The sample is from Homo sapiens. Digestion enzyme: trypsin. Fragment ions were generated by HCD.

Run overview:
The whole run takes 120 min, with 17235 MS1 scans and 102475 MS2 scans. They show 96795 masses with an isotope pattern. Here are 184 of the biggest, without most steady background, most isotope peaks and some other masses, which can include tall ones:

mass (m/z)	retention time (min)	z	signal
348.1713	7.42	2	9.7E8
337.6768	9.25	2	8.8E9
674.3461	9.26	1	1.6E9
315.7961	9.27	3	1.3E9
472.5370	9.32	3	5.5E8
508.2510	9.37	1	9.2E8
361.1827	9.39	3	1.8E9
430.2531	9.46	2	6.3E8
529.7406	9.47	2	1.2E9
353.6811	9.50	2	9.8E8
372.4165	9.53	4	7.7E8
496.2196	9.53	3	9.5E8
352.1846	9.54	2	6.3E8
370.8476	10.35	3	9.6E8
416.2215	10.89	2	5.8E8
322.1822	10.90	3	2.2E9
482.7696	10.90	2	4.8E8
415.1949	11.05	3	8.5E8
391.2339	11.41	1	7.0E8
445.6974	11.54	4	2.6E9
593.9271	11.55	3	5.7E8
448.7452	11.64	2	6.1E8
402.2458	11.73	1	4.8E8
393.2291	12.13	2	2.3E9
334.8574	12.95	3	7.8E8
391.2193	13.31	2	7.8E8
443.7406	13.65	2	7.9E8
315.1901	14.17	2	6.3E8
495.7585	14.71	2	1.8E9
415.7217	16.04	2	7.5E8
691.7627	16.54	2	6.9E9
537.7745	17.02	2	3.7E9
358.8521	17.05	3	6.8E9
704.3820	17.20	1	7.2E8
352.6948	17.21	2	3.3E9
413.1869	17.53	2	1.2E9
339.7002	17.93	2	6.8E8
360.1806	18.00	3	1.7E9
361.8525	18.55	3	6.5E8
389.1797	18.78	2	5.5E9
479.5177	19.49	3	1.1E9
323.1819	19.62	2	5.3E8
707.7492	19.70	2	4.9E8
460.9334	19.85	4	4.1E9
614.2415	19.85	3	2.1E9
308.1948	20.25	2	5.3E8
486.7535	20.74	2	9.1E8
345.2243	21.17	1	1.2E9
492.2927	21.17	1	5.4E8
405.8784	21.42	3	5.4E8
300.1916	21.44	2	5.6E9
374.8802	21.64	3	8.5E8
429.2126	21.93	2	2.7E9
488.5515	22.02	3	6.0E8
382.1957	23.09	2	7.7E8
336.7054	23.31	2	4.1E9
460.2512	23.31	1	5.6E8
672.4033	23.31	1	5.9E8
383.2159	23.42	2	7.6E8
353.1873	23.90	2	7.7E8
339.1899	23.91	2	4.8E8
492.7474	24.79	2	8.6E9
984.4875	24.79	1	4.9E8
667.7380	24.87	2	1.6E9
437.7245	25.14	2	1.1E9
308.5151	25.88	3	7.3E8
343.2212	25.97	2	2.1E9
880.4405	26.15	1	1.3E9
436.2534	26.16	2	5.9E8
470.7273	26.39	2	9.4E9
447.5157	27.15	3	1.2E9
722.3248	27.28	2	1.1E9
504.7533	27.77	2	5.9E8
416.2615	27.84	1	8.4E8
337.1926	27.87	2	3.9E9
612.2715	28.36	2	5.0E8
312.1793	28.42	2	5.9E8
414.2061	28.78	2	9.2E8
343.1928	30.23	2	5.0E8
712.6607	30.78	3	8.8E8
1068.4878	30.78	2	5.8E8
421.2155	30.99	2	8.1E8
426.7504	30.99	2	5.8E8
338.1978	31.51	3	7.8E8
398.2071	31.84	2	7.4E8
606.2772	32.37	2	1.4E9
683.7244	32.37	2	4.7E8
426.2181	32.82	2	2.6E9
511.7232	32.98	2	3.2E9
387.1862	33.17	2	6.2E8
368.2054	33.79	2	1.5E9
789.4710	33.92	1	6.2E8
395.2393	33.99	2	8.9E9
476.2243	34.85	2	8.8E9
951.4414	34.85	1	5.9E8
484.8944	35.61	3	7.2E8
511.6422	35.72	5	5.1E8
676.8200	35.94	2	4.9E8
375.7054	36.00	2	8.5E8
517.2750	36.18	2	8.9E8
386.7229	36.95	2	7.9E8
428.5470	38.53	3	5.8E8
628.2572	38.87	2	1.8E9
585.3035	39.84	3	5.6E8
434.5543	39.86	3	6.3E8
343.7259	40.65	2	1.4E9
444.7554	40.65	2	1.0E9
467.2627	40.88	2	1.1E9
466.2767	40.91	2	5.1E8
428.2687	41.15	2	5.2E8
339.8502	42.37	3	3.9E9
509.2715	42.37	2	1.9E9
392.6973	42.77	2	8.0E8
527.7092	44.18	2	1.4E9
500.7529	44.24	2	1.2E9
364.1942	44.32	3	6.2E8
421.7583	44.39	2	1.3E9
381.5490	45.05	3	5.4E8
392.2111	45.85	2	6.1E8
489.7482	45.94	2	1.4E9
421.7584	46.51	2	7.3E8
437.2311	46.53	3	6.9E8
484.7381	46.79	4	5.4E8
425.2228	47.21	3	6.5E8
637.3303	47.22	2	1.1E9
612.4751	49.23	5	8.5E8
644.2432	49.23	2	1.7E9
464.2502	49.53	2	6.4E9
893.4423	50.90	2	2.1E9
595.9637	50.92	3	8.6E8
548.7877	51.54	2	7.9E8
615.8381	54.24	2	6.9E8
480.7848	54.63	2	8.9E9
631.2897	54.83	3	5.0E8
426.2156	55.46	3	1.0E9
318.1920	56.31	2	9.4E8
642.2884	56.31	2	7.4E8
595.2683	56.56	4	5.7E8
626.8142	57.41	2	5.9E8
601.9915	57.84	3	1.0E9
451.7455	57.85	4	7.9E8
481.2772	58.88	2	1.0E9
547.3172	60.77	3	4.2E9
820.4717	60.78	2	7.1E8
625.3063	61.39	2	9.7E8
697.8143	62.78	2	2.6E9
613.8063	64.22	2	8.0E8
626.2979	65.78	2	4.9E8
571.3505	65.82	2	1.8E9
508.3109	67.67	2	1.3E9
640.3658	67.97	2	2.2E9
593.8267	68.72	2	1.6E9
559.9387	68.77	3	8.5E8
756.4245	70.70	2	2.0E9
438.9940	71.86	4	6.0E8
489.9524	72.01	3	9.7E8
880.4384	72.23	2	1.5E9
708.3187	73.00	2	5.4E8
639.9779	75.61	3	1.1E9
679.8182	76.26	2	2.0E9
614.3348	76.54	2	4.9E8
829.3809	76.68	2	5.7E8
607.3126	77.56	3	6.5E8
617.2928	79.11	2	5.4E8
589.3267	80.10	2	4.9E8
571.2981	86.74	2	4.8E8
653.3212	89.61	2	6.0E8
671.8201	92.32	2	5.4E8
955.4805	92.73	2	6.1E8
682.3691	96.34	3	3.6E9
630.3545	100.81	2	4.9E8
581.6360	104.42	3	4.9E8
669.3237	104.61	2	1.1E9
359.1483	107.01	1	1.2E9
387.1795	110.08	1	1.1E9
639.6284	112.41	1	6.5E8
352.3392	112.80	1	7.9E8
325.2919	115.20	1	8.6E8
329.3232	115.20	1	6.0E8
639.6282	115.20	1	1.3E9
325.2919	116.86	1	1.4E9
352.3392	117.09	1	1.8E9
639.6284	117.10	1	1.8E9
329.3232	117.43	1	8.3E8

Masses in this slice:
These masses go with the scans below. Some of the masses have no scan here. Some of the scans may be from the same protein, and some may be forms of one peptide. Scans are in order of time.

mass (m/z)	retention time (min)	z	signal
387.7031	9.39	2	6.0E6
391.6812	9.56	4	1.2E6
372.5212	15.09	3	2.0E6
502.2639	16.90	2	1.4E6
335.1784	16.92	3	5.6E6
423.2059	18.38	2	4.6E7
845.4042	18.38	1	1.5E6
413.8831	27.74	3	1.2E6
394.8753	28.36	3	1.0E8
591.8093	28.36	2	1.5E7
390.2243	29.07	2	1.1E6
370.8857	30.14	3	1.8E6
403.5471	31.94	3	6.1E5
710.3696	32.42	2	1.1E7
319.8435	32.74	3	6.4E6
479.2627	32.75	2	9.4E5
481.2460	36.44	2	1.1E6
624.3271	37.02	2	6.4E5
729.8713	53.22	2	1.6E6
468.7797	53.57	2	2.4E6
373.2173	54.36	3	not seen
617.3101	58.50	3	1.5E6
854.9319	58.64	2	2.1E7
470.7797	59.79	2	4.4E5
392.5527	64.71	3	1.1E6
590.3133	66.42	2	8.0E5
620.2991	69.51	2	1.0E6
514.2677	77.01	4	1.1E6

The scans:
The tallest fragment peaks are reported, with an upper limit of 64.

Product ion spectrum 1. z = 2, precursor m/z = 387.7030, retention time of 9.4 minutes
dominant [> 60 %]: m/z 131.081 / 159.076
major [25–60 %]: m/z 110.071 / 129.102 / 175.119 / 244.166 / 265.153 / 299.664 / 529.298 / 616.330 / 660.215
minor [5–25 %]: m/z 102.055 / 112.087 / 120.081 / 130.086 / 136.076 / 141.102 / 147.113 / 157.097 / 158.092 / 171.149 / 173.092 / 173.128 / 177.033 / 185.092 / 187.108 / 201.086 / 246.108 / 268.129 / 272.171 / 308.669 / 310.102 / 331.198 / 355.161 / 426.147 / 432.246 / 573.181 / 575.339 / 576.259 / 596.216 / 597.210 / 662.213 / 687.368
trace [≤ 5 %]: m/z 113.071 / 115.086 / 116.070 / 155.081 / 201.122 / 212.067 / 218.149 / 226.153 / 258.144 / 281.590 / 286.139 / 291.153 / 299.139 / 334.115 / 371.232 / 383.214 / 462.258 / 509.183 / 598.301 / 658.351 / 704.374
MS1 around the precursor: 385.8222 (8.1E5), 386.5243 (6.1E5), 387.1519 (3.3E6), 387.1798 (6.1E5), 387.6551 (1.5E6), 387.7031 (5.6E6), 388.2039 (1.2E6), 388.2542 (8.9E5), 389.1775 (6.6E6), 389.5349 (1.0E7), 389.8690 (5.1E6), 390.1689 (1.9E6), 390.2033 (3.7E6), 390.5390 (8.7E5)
Fragment ions:
a2: 131.081
b2: 159.076
y6: 616.330
y5: 529.298
y6-18(2+): 299.664
y2: 244.166
y5(2+): 265.153
y1-18: 129.102
y1: 147.113
y3: 331.198
y1-17: 130.086
y4: 432.246
y6(2+): 308.669
b3: 246.108
internal SP: 185.092
internal SP-28: 157.097
y7: 687.368
internal SPT-18: 268.129
y2-18: 226.153
internal SPT: 286.139
Peptide: SASPTSPK
Match probability: 0.99
Also possible: -

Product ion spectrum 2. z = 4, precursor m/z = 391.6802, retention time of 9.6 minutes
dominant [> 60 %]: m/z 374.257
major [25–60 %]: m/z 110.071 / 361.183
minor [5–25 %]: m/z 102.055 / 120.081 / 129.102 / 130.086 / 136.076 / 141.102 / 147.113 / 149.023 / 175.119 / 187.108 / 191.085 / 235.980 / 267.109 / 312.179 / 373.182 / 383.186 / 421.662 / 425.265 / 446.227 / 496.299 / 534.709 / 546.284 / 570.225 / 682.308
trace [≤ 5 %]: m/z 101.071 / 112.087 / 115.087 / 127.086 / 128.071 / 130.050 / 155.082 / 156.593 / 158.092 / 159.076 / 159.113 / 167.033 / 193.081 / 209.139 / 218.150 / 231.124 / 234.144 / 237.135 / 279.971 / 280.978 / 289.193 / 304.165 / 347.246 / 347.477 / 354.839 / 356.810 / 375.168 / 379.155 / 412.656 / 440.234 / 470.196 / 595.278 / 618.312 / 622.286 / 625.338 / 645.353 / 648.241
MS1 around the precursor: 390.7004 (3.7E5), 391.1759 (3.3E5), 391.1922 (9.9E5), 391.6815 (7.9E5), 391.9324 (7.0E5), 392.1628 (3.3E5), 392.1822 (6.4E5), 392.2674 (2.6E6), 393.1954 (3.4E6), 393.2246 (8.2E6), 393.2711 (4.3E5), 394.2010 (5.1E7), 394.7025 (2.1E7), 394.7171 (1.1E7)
Fragment ions:
imm(H): 110.071
y1: 175.119
y2: 312.179
b7(2+): 421.662
b9(2+): 534.709
imm(E): 102.055
y4: 496.299
b2: 267.109
y3: 425.265
b10(2+): 570.225
y2(2+): 156.593
b5: 648.241
y5-18(2+): 304.165
y5: 625.338
imm(R-17): 112.087
b9(3+): 356.810
y1-17: 158.092
b8(2+): 470.196
b7-18(2+): 412.656
Peptide: HEEHDHGPEALHR
Match probability: 0.99
Also possible: -

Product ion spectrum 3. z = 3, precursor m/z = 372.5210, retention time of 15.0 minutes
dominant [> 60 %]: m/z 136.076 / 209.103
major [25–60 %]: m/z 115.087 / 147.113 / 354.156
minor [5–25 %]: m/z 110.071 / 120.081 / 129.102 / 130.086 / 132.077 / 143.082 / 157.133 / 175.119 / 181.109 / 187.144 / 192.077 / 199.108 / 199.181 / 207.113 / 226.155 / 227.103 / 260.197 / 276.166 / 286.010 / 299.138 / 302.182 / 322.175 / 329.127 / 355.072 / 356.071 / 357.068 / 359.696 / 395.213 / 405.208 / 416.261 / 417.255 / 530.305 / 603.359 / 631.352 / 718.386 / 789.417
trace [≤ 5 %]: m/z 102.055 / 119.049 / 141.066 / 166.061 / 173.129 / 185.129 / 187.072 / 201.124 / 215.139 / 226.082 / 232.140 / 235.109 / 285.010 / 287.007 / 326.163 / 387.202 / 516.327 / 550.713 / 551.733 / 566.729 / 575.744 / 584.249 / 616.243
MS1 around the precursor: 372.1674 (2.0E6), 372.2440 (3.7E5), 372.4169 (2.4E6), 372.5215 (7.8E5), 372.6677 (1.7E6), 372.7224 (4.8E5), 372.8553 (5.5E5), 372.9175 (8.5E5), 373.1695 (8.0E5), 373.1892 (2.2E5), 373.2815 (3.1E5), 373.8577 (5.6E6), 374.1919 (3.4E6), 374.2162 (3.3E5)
Fragment ions:
imm(Y): 136.076
y1: 175.119
y5: 603.359
y6: 718.386
y3: 417.255
a2: 299.138
y5(2+): 302.182
y7: 789.417
y7(2+): 395.213
y6(2+): 359.696
y2: 232.140
y4: 516.327
Peptide: YYADSVK[Carbamidomethyl]GR
Match probability: 0.75
Also possible: -

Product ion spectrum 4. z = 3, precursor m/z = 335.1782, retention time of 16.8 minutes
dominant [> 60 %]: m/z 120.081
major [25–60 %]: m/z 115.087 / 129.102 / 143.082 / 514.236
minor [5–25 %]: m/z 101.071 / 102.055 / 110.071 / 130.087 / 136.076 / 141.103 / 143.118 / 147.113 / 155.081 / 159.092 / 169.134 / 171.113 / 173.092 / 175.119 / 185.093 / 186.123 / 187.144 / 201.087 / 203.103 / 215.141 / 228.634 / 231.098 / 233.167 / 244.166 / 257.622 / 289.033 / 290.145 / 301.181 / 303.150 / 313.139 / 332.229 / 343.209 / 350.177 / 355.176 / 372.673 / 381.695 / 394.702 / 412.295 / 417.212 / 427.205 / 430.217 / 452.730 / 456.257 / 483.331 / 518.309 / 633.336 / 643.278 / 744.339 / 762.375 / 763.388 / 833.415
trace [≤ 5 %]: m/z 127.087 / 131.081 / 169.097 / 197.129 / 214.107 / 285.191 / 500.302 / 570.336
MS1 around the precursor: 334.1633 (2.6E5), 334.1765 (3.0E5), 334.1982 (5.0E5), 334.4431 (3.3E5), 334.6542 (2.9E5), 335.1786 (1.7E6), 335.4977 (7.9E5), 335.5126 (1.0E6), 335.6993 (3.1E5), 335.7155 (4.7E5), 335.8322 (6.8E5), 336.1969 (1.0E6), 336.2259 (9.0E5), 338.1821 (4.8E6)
Fragment ions:
y1-18: 129.102
y4: 633.336
y1: 147.113
a2: 143.118
y5: 762.375
imm(E): 102.055
y6(2+): 417.212
y3: 518.309
y1-17: 130.087
y2: 332.229
b2: 171.113
y7(2+): 452.730
imm(W): 159.092
y6: 833.415
y5(2+): 381.695
y3-18: 500.302
Peptide: VAAEDWK[Carbamidomethyl]K
Match probability: 0.90
Also possible: -

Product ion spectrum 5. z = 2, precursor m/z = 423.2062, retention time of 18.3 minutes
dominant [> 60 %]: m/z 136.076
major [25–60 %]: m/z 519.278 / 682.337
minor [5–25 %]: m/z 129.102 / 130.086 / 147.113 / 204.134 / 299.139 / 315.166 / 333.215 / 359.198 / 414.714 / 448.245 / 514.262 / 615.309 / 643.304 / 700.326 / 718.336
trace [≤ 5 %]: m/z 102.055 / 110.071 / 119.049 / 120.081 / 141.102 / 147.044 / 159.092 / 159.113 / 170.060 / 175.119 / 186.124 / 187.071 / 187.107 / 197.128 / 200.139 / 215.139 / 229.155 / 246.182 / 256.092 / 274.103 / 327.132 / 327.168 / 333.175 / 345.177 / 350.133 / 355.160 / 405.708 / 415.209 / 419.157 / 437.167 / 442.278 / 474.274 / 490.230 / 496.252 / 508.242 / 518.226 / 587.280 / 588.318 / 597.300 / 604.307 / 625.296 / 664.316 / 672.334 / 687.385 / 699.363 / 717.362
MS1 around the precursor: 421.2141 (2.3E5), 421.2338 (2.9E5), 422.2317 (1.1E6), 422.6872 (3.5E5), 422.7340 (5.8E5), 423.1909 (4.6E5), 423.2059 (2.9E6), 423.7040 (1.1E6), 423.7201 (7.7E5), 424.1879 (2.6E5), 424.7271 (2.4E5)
Fragment ions:
imm(Y): 136.076
y5: 519.278
y6: 682.337
y1-17: 130.086
y1-18: 129.102
a2: 299.139
y1: 147.113
y3: 333.215
y4: 448.245
internal ADS: 274.103
y2: 246.182
internal ADS-18: 256.092
internal SV: 187.107
y2-17: 229.155
internal YADS: 437.167
internal YAD: 350.133
internal SV-28: 159.113
internal AD: 187.071
b2: 327.132
Peptide: YYADSVK
Match probability: 0.99
Also possible: -

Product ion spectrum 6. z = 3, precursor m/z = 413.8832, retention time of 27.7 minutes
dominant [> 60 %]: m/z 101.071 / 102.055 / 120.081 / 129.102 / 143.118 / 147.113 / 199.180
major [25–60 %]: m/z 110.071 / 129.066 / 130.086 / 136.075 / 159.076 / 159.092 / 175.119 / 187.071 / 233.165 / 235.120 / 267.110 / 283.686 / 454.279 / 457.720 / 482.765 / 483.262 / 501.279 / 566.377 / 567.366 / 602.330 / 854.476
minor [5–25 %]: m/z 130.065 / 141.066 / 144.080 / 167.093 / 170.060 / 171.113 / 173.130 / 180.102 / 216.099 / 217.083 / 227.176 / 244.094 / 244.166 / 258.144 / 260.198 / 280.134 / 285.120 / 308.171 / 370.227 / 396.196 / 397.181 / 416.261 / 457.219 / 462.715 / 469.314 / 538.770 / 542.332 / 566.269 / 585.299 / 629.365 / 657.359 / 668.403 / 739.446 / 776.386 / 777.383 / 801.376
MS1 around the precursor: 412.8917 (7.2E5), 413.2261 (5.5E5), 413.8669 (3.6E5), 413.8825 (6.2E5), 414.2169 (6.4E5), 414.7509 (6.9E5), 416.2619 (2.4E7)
Fragment ions:
y1: 147.113
y1-18: 129.102
a2: 101.071
imm(E): 102.055
imm(H): 110.071
y1-17: 130.086
b2: 129.066
y8-17(2+): 483.262
y7: 854.476
y4: 567.366
y3: 454.279
y8-18(2+): 482.765
y6: 739.446
y5: 668.403
y2: 260.198
y6(2+): 370.227
Peptide: AGEQDATIH[Carbamidomethyl]LK
Match probability: 0.90
Also possible: -

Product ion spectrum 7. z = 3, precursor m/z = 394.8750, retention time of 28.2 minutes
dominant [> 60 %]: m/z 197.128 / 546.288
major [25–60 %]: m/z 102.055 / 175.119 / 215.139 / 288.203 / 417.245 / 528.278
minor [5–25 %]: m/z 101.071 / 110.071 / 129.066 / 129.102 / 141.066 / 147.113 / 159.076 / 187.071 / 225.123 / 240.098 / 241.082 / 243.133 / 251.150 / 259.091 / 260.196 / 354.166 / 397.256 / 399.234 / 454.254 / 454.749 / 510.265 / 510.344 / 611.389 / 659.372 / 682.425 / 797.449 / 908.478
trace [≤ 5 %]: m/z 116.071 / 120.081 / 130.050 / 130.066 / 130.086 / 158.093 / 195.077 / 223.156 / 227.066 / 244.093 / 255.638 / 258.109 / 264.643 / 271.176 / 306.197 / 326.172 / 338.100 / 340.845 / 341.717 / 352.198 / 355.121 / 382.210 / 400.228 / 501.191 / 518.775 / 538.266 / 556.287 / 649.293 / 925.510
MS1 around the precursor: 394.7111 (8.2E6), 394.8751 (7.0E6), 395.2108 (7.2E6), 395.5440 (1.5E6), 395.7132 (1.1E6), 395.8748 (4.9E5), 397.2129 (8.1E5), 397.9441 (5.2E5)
Relative to scan 6, this peptide measures about 57.02 Da lighter. Shared peaks include that scan's b2, y1 and y2. Moved by the same mass, divided by the ion's charge: scan 6's y3 to 397.256, y4 to 510.344, y5 to 611.389, y6 to 682.425, y6(2+) to 341.717.
Fragment ions:
imm(E): 102.055
b2: 129.066
y3: 397.256
a2: 101.071
y8-17(2+): 454.749
y7(2+): 399.234
y5: 611.389
y7: 797.449
y8-18(2+): 454.254
y2: 260.196
imm(H): 110.071
y1: 147.113
y6: 682.425
y4: 510.344
y8-17: 908.478
y1-18: 129.102
b3-18: 240.098
internal TIH: 352.198
y1-17: 130.086
b3: 258.109
y9-18(2+): 518.775
y6(2+): 341.717
y5(2+): 306.197
y10(2+): 556.287
y8: 925.510
b5: 501.191
Peptide: AGEQDATIHLK
Match probability: 0.99
Also possible: -

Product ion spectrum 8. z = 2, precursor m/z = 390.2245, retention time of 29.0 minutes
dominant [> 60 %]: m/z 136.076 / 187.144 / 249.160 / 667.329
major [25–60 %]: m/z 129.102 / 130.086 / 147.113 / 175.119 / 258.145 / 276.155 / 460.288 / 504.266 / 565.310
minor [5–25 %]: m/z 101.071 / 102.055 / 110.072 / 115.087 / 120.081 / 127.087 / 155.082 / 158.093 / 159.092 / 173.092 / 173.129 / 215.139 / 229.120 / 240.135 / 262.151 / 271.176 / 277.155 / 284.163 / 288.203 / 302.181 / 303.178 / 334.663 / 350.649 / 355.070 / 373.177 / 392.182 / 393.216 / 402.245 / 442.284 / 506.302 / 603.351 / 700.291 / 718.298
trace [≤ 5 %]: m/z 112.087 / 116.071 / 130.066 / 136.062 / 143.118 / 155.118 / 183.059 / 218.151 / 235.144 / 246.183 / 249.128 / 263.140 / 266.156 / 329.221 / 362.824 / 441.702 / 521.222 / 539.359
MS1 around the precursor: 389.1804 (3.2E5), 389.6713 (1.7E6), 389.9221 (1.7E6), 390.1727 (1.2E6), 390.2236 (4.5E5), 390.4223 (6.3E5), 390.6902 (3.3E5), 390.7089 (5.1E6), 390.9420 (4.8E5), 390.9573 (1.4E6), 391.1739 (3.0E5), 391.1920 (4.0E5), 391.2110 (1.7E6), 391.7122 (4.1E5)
Fragment ions:
imm(Y): 136.076
a2: 187.144
y5: 565.310
y1: 175.119
b2: 215.139
y4: 402.245
y3: 303.178
y1-17: 158.093
imm(R-17): 112.087
Peptide: TLYVGAR
Match probability: 0.90
Also possible: -

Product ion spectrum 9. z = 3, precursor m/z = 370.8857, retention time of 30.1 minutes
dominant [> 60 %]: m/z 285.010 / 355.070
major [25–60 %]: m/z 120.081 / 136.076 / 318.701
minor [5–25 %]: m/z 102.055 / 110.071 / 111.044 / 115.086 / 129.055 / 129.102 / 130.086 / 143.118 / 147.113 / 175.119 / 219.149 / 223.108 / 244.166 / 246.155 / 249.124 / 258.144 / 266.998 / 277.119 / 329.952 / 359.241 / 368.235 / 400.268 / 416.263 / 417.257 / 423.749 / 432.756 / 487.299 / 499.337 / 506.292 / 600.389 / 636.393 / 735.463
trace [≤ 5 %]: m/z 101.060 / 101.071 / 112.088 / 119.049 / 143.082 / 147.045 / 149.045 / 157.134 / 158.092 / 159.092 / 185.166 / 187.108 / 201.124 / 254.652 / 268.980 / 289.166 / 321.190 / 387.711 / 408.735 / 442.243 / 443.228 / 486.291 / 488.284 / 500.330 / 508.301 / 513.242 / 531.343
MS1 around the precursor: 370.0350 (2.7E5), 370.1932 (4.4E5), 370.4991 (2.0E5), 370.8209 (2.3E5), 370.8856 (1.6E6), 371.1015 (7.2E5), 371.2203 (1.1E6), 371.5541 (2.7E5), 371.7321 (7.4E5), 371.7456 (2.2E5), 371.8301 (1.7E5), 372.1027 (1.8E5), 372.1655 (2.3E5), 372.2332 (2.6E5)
Fragment ions:
imm(F): 120.081
y5(2+): 318.701
y8(2+): 506.292
y5: 636.393
y1-18: 129.102
y4: 499.337
imm(H): 110.071
y6(2+): 368.235
y6: 735.463
y1: 147.113
a2: 219.149
y7(2+): 432.756
y7-18(2+): 423.749
y1-17: 130.086
imm(E): 102.055
y2: 244.166
y3: 400.268
internal FEVH: 513.242
imm(R-17): 112.088
Peptide: VFEVHVRPK
Match probability: 0.99
Also possible: -

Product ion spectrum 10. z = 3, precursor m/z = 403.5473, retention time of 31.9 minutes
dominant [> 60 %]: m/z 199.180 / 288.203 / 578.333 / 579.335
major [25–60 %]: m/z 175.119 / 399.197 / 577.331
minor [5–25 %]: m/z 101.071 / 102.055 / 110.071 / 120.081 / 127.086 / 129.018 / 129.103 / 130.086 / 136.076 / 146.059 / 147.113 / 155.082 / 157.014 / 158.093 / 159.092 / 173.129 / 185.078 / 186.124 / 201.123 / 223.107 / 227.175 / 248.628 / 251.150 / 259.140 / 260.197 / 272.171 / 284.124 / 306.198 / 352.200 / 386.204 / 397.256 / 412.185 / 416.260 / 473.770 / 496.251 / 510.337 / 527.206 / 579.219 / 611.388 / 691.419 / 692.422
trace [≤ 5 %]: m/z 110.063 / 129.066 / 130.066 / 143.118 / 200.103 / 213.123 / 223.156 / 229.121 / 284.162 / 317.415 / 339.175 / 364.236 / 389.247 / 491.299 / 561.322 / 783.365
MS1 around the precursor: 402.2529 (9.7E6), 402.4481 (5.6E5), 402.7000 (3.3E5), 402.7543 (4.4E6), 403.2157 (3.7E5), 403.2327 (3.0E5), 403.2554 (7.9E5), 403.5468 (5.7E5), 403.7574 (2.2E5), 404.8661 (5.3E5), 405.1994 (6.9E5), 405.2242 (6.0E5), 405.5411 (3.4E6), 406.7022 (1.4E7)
Relative to scan 7, this peptide measures about 26.02 Da heavier. Recurring here: that scan's y1, y2, y3, y4, y5 and y5(2+). Shifted by that mass: that scan's b2 to 155.082, b3 to 284.124, b5 to 527.206.
Fragment ions:
y1-18: 129.103
y1: 147.113
imm(H): 110.071
y1-17: 130.086
b2: 155.082
b5: 527.206
y5: 611.388
imm(E): 102.055
y3: 397.256
a2: 127.086
b3: 284.124
b4: 412.185
y4: 510.337
y2: 260.197
imm(Q): 101.071
y5(2+): 306.198
Peptide: [Delta:H(2)C(2)]-AGEQDATIHLK
Match probability: 0.85
Also possible: -

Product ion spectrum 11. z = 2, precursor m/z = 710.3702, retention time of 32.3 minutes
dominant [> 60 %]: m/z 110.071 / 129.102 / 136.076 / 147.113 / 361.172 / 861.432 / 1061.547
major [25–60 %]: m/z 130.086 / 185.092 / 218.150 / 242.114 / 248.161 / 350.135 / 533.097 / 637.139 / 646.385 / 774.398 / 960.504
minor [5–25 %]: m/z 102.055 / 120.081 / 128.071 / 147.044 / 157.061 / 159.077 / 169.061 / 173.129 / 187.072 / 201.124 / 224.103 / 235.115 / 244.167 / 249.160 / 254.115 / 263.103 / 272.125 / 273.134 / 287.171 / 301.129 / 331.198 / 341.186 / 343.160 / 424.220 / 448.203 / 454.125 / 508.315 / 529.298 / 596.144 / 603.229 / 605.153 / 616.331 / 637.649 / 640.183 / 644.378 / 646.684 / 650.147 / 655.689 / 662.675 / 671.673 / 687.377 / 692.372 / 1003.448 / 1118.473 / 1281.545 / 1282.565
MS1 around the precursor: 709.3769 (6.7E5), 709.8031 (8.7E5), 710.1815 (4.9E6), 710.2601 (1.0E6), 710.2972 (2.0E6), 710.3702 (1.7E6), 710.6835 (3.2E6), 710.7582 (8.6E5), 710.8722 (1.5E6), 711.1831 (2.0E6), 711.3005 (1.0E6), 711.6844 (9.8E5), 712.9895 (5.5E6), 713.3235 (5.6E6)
Against scan 1, this peptide measures about 645.33 Da heavier. The peaks in common include scan 1's y1, y2, y3, y5 and y6.
Fragment ions:
y9: 861.432
y1: 147.113
y11: 1061.547
y1-18: 129.102
y1-17: 130.086
b3-18: 242.114
y10: 960.504
y8: 774.398
y5: 529.298
b2: 159.077
internal SASP: 343.160
y2: 244.167
y6: 616.331
y3: 331.198
Peptide: GTTVTVSSASPTSPK
Match probability: 0.99
Also possible: -

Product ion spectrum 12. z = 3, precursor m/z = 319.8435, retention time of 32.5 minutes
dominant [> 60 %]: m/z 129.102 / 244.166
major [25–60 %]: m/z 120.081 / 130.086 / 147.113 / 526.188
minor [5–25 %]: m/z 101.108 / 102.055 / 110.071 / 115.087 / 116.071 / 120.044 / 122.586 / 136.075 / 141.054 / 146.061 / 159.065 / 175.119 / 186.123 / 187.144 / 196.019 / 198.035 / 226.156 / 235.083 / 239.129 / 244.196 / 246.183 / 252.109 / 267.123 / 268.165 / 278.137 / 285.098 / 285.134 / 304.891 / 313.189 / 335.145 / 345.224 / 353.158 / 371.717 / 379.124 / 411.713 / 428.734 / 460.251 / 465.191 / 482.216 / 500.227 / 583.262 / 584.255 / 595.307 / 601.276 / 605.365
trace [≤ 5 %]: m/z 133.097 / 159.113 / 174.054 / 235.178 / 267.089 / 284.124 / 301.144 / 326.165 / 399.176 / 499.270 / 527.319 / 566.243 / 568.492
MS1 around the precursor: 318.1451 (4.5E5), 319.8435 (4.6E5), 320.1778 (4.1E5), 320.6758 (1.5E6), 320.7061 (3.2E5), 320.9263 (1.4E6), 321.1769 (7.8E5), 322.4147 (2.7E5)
Fragment ions:
y2: 244.166
y1-18: 129.102
imm(F): 120.081
y1: 147.113
y1-17: 130.086
internal NH: 252.109
imm(H): 110.071
y2-18: 226.156
internal HF: 285.134
b4: 500.227
b4-18: 482.216
b5-18: 583.262
b3: 353.158
b5-17: 584.255
b5: 601.276
b3-18: 335.145
imm(K): 101.108
y6(2+): 371.717
y7(2+): 428.734
y2(2+): 122.586
y5: 605.365
internal HFTI: 499.270
internal NHF: 399.176
b5(2+): 301.144
Peptide: TNHFTIPK
Match probability: 0.99
Also possible: -

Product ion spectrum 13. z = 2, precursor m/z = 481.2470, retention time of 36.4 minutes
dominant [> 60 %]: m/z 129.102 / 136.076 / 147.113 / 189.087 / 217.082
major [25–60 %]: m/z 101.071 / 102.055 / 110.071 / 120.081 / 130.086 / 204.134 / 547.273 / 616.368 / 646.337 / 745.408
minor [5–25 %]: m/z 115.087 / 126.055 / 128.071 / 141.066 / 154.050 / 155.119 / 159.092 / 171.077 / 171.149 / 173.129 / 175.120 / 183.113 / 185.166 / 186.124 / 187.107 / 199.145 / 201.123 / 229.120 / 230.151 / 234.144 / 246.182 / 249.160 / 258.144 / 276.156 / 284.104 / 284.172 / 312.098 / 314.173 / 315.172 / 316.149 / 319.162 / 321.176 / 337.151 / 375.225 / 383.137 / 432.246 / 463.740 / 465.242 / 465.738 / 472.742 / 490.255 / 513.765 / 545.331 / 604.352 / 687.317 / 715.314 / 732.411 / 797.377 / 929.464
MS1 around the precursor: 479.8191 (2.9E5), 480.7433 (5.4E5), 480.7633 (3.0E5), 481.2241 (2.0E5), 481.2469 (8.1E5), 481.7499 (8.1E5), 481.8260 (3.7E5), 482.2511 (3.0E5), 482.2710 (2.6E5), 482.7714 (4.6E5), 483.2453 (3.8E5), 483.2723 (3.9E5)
Fragment ions:
b2: 217.082
y1-18: 129.102
y1: 147.113
a2: 189.087
y1-17: 130.086
y7: 745.408
y6: 646.337
imm(E): 102.055
y5: 547.273
y2: 204.134
y3: 319.162
y4: 432.246
y2-17: 187.107
b3: 316.149
y2-18: 186.124
internal VVD: 314.173
Peptide: SEVVDLDGK
Match probability: 0.99
Also possible: -

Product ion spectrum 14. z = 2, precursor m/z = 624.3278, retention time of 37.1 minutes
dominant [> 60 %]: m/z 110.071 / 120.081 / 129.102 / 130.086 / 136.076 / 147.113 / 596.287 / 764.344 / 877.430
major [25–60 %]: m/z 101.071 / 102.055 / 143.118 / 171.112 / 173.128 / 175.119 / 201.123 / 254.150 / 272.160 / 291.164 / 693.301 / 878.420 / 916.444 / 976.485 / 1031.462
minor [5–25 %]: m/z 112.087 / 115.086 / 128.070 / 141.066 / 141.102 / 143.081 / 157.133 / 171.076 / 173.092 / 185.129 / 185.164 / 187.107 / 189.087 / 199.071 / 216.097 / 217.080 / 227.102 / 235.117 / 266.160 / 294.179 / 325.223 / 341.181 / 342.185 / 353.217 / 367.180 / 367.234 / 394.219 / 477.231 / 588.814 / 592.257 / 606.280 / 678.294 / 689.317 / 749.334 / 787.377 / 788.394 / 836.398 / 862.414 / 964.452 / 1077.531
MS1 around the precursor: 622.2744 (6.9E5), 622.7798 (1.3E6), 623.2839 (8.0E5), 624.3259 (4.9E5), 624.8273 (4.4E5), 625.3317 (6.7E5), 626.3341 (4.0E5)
Fragment ions:
y9: 877.430
y8: 764.344
y1: 147.113
y1-18: 129.102
y1-17: 130.086
y7: 693.301
b3-18: 254.150
b3: 272.160
b2: 171.112
a2: 143.118
y10: 976.485
y3: 291.164
y11: 1077.531
y6: 592.257
b4-18: 353.217
y5: 477.231
y2-17: 187.107
Peptide: VATVLATDADSGK
Match probability: 0.99
Also possible: -

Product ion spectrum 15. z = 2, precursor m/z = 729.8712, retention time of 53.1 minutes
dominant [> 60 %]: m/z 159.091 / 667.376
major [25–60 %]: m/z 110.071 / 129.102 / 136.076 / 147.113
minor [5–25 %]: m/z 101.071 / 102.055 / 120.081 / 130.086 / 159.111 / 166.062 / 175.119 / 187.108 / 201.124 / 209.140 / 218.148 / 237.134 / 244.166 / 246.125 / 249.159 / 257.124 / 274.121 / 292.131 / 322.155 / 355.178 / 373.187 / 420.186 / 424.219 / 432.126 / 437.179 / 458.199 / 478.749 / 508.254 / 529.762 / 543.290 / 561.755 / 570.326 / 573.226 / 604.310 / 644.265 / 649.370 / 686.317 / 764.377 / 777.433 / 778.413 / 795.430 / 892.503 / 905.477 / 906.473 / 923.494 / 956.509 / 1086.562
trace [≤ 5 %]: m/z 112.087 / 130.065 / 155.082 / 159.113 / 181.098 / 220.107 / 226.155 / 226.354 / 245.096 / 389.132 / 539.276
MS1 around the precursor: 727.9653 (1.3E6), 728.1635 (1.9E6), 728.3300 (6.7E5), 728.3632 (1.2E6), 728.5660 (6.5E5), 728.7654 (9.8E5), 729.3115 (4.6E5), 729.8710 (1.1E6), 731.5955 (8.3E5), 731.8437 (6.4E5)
Fragment ions:
y7: 667.376
imm(W): 159.091
imm(Y): 136.076
y1-18: 129.102
y1: 147.113
b3-18: 355.178
y1-17: 130.086
y2: 244.166
y10: 1086.562
y8-17: 778.413
y9-17: 906.473
y6: 570.326
y9: 923.494
y8: 795.430
y8-18: 777.433
internal PPGTA: 424.219
internal YQ: 292.131
b3: 373.187
b2: 187.108
y7-18: 649.370
internal QQ: 257.124
imm(Q): 101.071
internal SWY: 437.179
internal YQQ: 420.186
internal SW: 274.121
y9-18: 905.477
internal SW-28: 246.125
y2-18: 226.155
a2: 159.113
internal PG: 155.082
Peptide: VSWYQQPPGTAPK
Match probability: 0.99
Also possible: -

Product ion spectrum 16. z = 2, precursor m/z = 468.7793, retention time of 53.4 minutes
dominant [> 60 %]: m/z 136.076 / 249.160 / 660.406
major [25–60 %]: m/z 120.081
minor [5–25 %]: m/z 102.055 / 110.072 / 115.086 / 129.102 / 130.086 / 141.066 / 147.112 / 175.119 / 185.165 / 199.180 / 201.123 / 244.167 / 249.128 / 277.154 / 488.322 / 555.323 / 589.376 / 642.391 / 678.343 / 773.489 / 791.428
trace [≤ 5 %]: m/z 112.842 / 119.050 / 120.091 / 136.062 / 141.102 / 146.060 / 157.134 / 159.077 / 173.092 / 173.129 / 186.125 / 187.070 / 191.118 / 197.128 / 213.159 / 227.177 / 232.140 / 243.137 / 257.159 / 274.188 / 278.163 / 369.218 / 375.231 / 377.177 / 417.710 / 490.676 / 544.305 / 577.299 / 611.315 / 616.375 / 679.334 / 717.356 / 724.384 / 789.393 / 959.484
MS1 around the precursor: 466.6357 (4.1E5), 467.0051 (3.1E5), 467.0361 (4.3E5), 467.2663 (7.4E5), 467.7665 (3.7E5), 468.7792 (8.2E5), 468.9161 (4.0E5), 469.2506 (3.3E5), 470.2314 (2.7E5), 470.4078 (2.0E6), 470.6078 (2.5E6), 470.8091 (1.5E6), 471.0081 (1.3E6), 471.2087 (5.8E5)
Fragment ions:
imm(Y): 136.076
y6: 660.406
a2: 249.160
y5: 589.376
b2: 277.154
y7: 773.489
y1: 175.119
internal TV: 201.123
y4: 488.322
y6-18: 642.391
internal TV-28: 173.129
y3: 375.231
internal AT: 173.092
y2-17: 257.159
b5-18: 544.305
y2: 274.188
Peptide: YLATLTVR
Match probability: 0.99
Also possible: -

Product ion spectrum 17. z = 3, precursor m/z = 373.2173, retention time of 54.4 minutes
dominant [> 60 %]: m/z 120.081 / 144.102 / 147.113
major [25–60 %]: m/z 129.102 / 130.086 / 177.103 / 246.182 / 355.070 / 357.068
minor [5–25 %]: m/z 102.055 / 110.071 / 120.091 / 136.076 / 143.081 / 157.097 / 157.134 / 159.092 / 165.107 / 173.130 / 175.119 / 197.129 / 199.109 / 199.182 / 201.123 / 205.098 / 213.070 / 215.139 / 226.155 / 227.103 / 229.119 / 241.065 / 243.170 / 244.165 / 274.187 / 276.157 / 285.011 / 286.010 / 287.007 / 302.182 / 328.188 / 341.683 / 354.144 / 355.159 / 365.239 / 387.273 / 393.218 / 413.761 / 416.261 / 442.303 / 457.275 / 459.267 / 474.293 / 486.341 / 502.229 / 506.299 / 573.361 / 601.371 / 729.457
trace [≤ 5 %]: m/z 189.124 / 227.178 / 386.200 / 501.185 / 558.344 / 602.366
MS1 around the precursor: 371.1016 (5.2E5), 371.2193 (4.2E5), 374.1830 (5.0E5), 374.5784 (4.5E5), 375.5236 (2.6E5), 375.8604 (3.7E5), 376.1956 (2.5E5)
Fragment ions:
imm(F): 120.081
a2: 177.103
y5: 601.371
y1: 175.119
y8(2+): 457.275
y7(2+): 413.761
internal DVL: 328.188
y2: 274.187
y3: 387.273
y6: 729.457
b2: 205.098
y4: 486.341
y6(2+): 365.239
Peptide: GFSPKDVLVR
Match probability: 0.99
Also possible: -

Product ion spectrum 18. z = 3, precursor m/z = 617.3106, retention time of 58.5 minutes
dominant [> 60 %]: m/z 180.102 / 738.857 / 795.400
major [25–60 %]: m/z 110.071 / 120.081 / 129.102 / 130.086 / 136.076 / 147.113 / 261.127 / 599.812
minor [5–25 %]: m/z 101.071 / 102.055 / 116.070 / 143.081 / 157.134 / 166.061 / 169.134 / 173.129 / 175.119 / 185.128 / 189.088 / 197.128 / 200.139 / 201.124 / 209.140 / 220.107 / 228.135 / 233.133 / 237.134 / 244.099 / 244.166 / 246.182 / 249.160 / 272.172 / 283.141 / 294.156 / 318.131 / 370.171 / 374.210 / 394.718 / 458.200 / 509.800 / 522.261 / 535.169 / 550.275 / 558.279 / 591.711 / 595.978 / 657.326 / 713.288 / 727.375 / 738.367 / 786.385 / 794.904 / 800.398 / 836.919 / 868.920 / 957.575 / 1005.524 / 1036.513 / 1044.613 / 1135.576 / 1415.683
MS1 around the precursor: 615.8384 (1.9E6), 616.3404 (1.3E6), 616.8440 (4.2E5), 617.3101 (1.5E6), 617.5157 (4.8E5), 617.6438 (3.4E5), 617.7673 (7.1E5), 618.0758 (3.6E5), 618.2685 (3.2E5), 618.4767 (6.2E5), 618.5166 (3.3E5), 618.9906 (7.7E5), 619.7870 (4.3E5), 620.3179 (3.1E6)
Fragment ions:
y14(2+): 795.400
y13(2+): 738.857
b2: 261.127
imm(Y): 136.076
y12(2+): 657.326
y1: 175.119
b2-64: 197.128
prec-64(3+): 595.978
imm(E): 102.055
y15(2+): 868.920
a2: 233.133
b3: 374.210
y15-64(2+): 836.919
y7: 727.375
y3-17: 370.171
Peptide: LM[Oxidation]IYEVSN[Deamidated]RPSGVPDR
Match probability: 0.85
Also possible: -

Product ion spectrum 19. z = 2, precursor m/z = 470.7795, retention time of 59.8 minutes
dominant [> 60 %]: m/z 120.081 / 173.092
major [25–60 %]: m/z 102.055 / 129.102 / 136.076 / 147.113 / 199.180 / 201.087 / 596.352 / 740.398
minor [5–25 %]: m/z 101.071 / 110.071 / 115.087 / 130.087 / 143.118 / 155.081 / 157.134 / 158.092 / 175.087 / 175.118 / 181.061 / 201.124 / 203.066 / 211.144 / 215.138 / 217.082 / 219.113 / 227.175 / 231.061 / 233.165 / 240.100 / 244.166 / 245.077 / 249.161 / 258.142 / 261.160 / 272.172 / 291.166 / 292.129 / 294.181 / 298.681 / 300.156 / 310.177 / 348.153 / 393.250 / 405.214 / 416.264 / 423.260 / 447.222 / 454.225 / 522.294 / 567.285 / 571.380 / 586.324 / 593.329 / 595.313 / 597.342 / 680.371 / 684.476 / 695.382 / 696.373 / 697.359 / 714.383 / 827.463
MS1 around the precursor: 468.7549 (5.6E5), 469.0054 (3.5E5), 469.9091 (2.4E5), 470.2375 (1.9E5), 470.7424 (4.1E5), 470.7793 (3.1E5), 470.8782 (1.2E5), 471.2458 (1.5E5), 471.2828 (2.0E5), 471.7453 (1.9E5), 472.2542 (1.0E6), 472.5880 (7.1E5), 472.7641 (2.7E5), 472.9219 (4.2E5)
Fragment ions:
imm(Y): 136.076
y1: 147.113
a2: 199.180
y1-18: 129.102
y1-17: 130.087
y5: 714.383
y5-17: 697.359
y6: 827.463
imm(Q): 101.071
y2: 310.177
y4: 586.324
b2: 227.175
internal LQY: 405.214
y3: 423.260
Peptide: LLQYLYK
Match probability: 0.95
Also possible: -

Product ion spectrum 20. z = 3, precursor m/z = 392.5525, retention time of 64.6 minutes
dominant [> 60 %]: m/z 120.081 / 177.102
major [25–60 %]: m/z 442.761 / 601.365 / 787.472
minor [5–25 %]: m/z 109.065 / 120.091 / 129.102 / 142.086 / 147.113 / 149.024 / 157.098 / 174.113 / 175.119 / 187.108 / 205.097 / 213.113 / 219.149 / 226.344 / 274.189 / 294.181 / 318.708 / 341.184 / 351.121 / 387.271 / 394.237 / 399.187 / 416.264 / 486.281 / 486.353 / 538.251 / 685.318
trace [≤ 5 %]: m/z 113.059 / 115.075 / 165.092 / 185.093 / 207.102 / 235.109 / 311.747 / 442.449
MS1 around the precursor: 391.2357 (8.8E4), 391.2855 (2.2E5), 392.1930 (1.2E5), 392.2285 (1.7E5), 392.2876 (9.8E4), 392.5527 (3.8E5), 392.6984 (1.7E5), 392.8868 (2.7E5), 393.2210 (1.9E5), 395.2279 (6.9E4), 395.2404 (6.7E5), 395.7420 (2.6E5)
Compared with scan 17, this peptide measures about 58.01 Da heavier. The peaks in common include scan 17's b2, y1, y2, y3 and y5. Shifted by that mass, divided by the ion's charge: scan 17's y6 to 787.472, y6(2+) to 394.237, y7(2+) to 442.761, y8(2+) to 486.281.
Fragment ions:
imm(F): 120.081
a2: 177.102
y7(2+): 442.761
y5: 601.365
y6: 787.472
y1: 175.119
y3: 387.271
b2: 205.097
y6(2+): 394.237
y8(2+): 486.281
y2: 274.189
internal SP-28: 157.098
internal PK[Carboxymethyl]D: 399.187
internal FS: 235.109
internal SP: 185.093
Peptide: GFSPK[Carboxymethyl]DVLVR
Match probability: 0.75
Also possible: -

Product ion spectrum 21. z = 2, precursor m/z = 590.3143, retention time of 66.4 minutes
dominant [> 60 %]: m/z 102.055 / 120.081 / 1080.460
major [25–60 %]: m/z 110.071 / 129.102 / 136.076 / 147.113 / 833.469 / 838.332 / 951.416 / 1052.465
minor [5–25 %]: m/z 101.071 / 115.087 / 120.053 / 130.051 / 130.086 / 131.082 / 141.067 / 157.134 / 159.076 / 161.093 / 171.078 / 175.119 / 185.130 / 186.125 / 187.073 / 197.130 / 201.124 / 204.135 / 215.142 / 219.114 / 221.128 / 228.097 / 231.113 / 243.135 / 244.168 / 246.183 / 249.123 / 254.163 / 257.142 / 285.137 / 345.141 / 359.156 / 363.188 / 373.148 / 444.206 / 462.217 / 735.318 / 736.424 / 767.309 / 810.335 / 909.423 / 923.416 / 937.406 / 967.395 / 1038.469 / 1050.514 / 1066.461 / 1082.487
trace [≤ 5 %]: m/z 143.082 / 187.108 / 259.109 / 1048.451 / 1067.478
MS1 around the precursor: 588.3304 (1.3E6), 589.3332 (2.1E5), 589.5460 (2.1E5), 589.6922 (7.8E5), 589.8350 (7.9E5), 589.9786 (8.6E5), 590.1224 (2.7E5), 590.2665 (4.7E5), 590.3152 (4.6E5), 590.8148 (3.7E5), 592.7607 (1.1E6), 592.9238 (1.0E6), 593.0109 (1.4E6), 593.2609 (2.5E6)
Fragment ions:
y6: 833.469
imm(Y): 136.076
b2: 159.076
y1: 175.119
b3-18: 228.097
y5: 736.424
b5: 444.206
b2-18: 141.067
a2: 131.082
Peptide: TGSTPYWIVR
Match probability: 0.90
Also possible: -

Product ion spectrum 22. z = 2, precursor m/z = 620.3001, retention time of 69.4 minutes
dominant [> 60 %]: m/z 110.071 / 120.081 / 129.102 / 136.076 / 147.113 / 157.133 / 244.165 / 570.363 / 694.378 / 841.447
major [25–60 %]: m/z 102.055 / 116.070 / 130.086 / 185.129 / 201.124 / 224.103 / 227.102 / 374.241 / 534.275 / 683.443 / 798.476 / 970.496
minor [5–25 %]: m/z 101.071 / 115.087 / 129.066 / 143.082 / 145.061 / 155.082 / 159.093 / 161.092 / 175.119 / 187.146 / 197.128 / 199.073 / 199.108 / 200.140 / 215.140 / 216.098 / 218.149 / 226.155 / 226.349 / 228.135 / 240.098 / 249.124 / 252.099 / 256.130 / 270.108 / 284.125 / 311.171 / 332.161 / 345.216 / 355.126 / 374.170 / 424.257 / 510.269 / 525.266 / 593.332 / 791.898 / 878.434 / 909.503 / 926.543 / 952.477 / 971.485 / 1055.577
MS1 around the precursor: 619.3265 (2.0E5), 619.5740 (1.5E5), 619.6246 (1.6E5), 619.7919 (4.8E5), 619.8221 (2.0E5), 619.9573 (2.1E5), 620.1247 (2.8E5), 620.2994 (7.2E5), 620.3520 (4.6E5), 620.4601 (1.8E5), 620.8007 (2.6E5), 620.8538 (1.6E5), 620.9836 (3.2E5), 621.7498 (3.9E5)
Fragment ions:
y2: 244.165
y1-18: 129.102
y1: 147.113
y7: 841.447
imm(F): 120.081
y6: 694.378
y1-17: 130.086
y9(2+): 534.275
imm(E): 102.055
y8: 970.496
b3: 270.108
b3-18: 252.099
y8-18: 952.477
y3: 345.216
y5: 593.332
internal GPE: 284.125
y9-18(2+): 525.266
a2: 145.061
y2-18: 226.155
internal PEF: 374.170
Peptide: DGPEFTFTTPK
Match probability: 0.99
Also possible: -
Another precursor seems to contribute: ALEQDLPVNIK (2+), giving b2 185.129, y3 374.241, y5 570.363, y6 683.443, y7 798.476, y9 1055.577

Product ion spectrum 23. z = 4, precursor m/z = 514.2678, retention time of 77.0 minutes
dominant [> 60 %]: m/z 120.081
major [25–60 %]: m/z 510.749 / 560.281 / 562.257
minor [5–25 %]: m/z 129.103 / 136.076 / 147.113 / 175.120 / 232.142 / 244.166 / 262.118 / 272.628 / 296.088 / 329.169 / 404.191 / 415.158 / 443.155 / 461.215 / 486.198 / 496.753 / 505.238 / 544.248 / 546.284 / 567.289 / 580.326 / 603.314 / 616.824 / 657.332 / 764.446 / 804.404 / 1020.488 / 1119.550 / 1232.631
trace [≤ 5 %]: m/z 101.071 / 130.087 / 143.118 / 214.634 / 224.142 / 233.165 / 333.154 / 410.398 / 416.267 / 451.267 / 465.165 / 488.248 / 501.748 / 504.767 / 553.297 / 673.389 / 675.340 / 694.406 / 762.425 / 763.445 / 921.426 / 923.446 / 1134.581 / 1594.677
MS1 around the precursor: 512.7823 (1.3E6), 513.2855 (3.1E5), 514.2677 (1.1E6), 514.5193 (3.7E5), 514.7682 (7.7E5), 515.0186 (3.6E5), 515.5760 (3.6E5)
Fragment ions:
imm(F): 120.081
b9(2+): 510.749
y6: 562.257
b10(2+): 560.281
y2: 232.142
y6-18: 544.248
y4: 404.191
b9: 1020.488
y7-18: 657.332
b11(2+): 616.824
y6-18(2+): 272.628
b11: 1232.631
imm(Y): 136.076
y1: 175.120
b10: 1119.550
y8-18: 804.404
y7-18(2+): 329.169
y5: 505.238
y7: 675.340
b9-18(2+): 501.748
Peptide: VPGLHHTYDVLFLGTGDGR
Match probability: 0.99
Also possible: -

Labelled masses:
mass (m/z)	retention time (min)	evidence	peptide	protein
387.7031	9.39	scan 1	SASPTSPK	Immunoglobulin alpha-2 heavy chain (P0DOX2)
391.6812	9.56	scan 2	HEEHDHGPEALHR	SLC39A10
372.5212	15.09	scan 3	YYADSVK[Carbamidomethyl]GR (uncertain)	Immunoglobulin alpha-2 heavy chain (P0DOX2) (or a close relative), if the peptide is right
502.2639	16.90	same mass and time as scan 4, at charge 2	VAAEDWK[Carbamidomethyl]K	Immunoglobulin alpha-2 heavy chain (P0DOX2) (or a close relative)
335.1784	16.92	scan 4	VAAEDWK[Carbamidomethyl]K	Immunoglobulin alpha-2 heavy chain (P0DOX2) (or a close relative)
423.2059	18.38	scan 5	YYADSVK	Immunoglobulin alpha-2 heavy chain (P0DOX2) (or a close relative)
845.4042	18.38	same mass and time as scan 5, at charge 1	YYADSVK	Immunoglobulin alpha-2 heavy chain (P0DOX2) (or a close relative)
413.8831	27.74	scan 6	AGEQDATIH[Carbamidomethyl]LK	NCAM1
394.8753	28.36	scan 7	AGEQDATIHLK	NCAM1
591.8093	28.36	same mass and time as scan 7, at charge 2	AGEQDATIHLK	NCAM1
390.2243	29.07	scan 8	TLYVGAR	SEMA4B (or a close relative)
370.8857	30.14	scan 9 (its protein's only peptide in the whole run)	VFEVHVRPK	ICAM2 (rests on one peptide)
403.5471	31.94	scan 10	[Delta:H(2)C(2)]-AGEQDATIHLK	NCAM1
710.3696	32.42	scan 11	GTTVTVSSASPTSPK	Immunoglobulin alpha-2 heavy chain (P0DOX2)
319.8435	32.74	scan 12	TNHFTIPK	IL6ST
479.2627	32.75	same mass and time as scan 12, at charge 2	TNHFTIPK	IL6ST
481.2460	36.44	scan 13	SEVVDLDGK	CNTNAP4
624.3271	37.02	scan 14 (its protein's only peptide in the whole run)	VATVLATDADSGK	PCDH7 (rests on one peptide)
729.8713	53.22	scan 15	VSWYQQPPGTAPK	IGLV2-18
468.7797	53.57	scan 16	YLATLTVR	IL6ST
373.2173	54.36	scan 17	GFSPKDVLVR	Immunoglobulin alpha-2 heavy chain (P0DOX2) (or a close relative)
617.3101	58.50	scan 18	LM[Oxidation]IYEVSN[Deamidated]RPSGVPDR	IGLV2-18
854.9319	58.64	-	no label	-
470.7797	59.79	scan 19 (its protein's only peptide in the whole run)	LLQYLYK	HSPA13 (rests on one peptide)
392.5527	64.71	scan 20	GFSPK[Carboxymethyl]DVLVR (uncertain)	Immunoglobulin alpha-2 heavy chain (P0DOX2) (or a close relative), if the peptide is right
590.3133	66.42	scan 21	TGSTPYWIVR	CTSO
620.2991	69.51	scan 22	DGPEFTFTTPK	IL6ST
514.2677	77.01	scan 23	VPGLHHTYDVLFLGTGDGR	SEMA4B

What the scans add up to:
- Scans 1, 4, 5, 11 and 17: 5 peptides of Immunoglobulin alpha-2 heavy chain (P0DOX2). These scans cover residues 58-64, 108-122, 356-365 and 402-409 of its 455 residues. 3 of the peptides could also come from a close relative. Scans 3 and 20 may belong here too.
- Scans 8 and 23: 2 peptides of Semaphorin-4B (SEMA4B, Q9NPR2). These scans cover residues 81-87 and 454-472 of its 837 residues. 1 of the peptides could also come from a close relative.
- Scans 12, 16 and 22: 3 peptides of Interleukin-6 receptor subunit beta (IL6ST, P40189). These scans cover residues 69-76, 396-403 and 602-612 of its 918 residues.
- Scans 15 and 18: 2 peptides of Immunoglobulin lambda variable 2-18 (IGLV2-18, A0A075B6J9). These scans cover residues 54-82 of its 118 residues.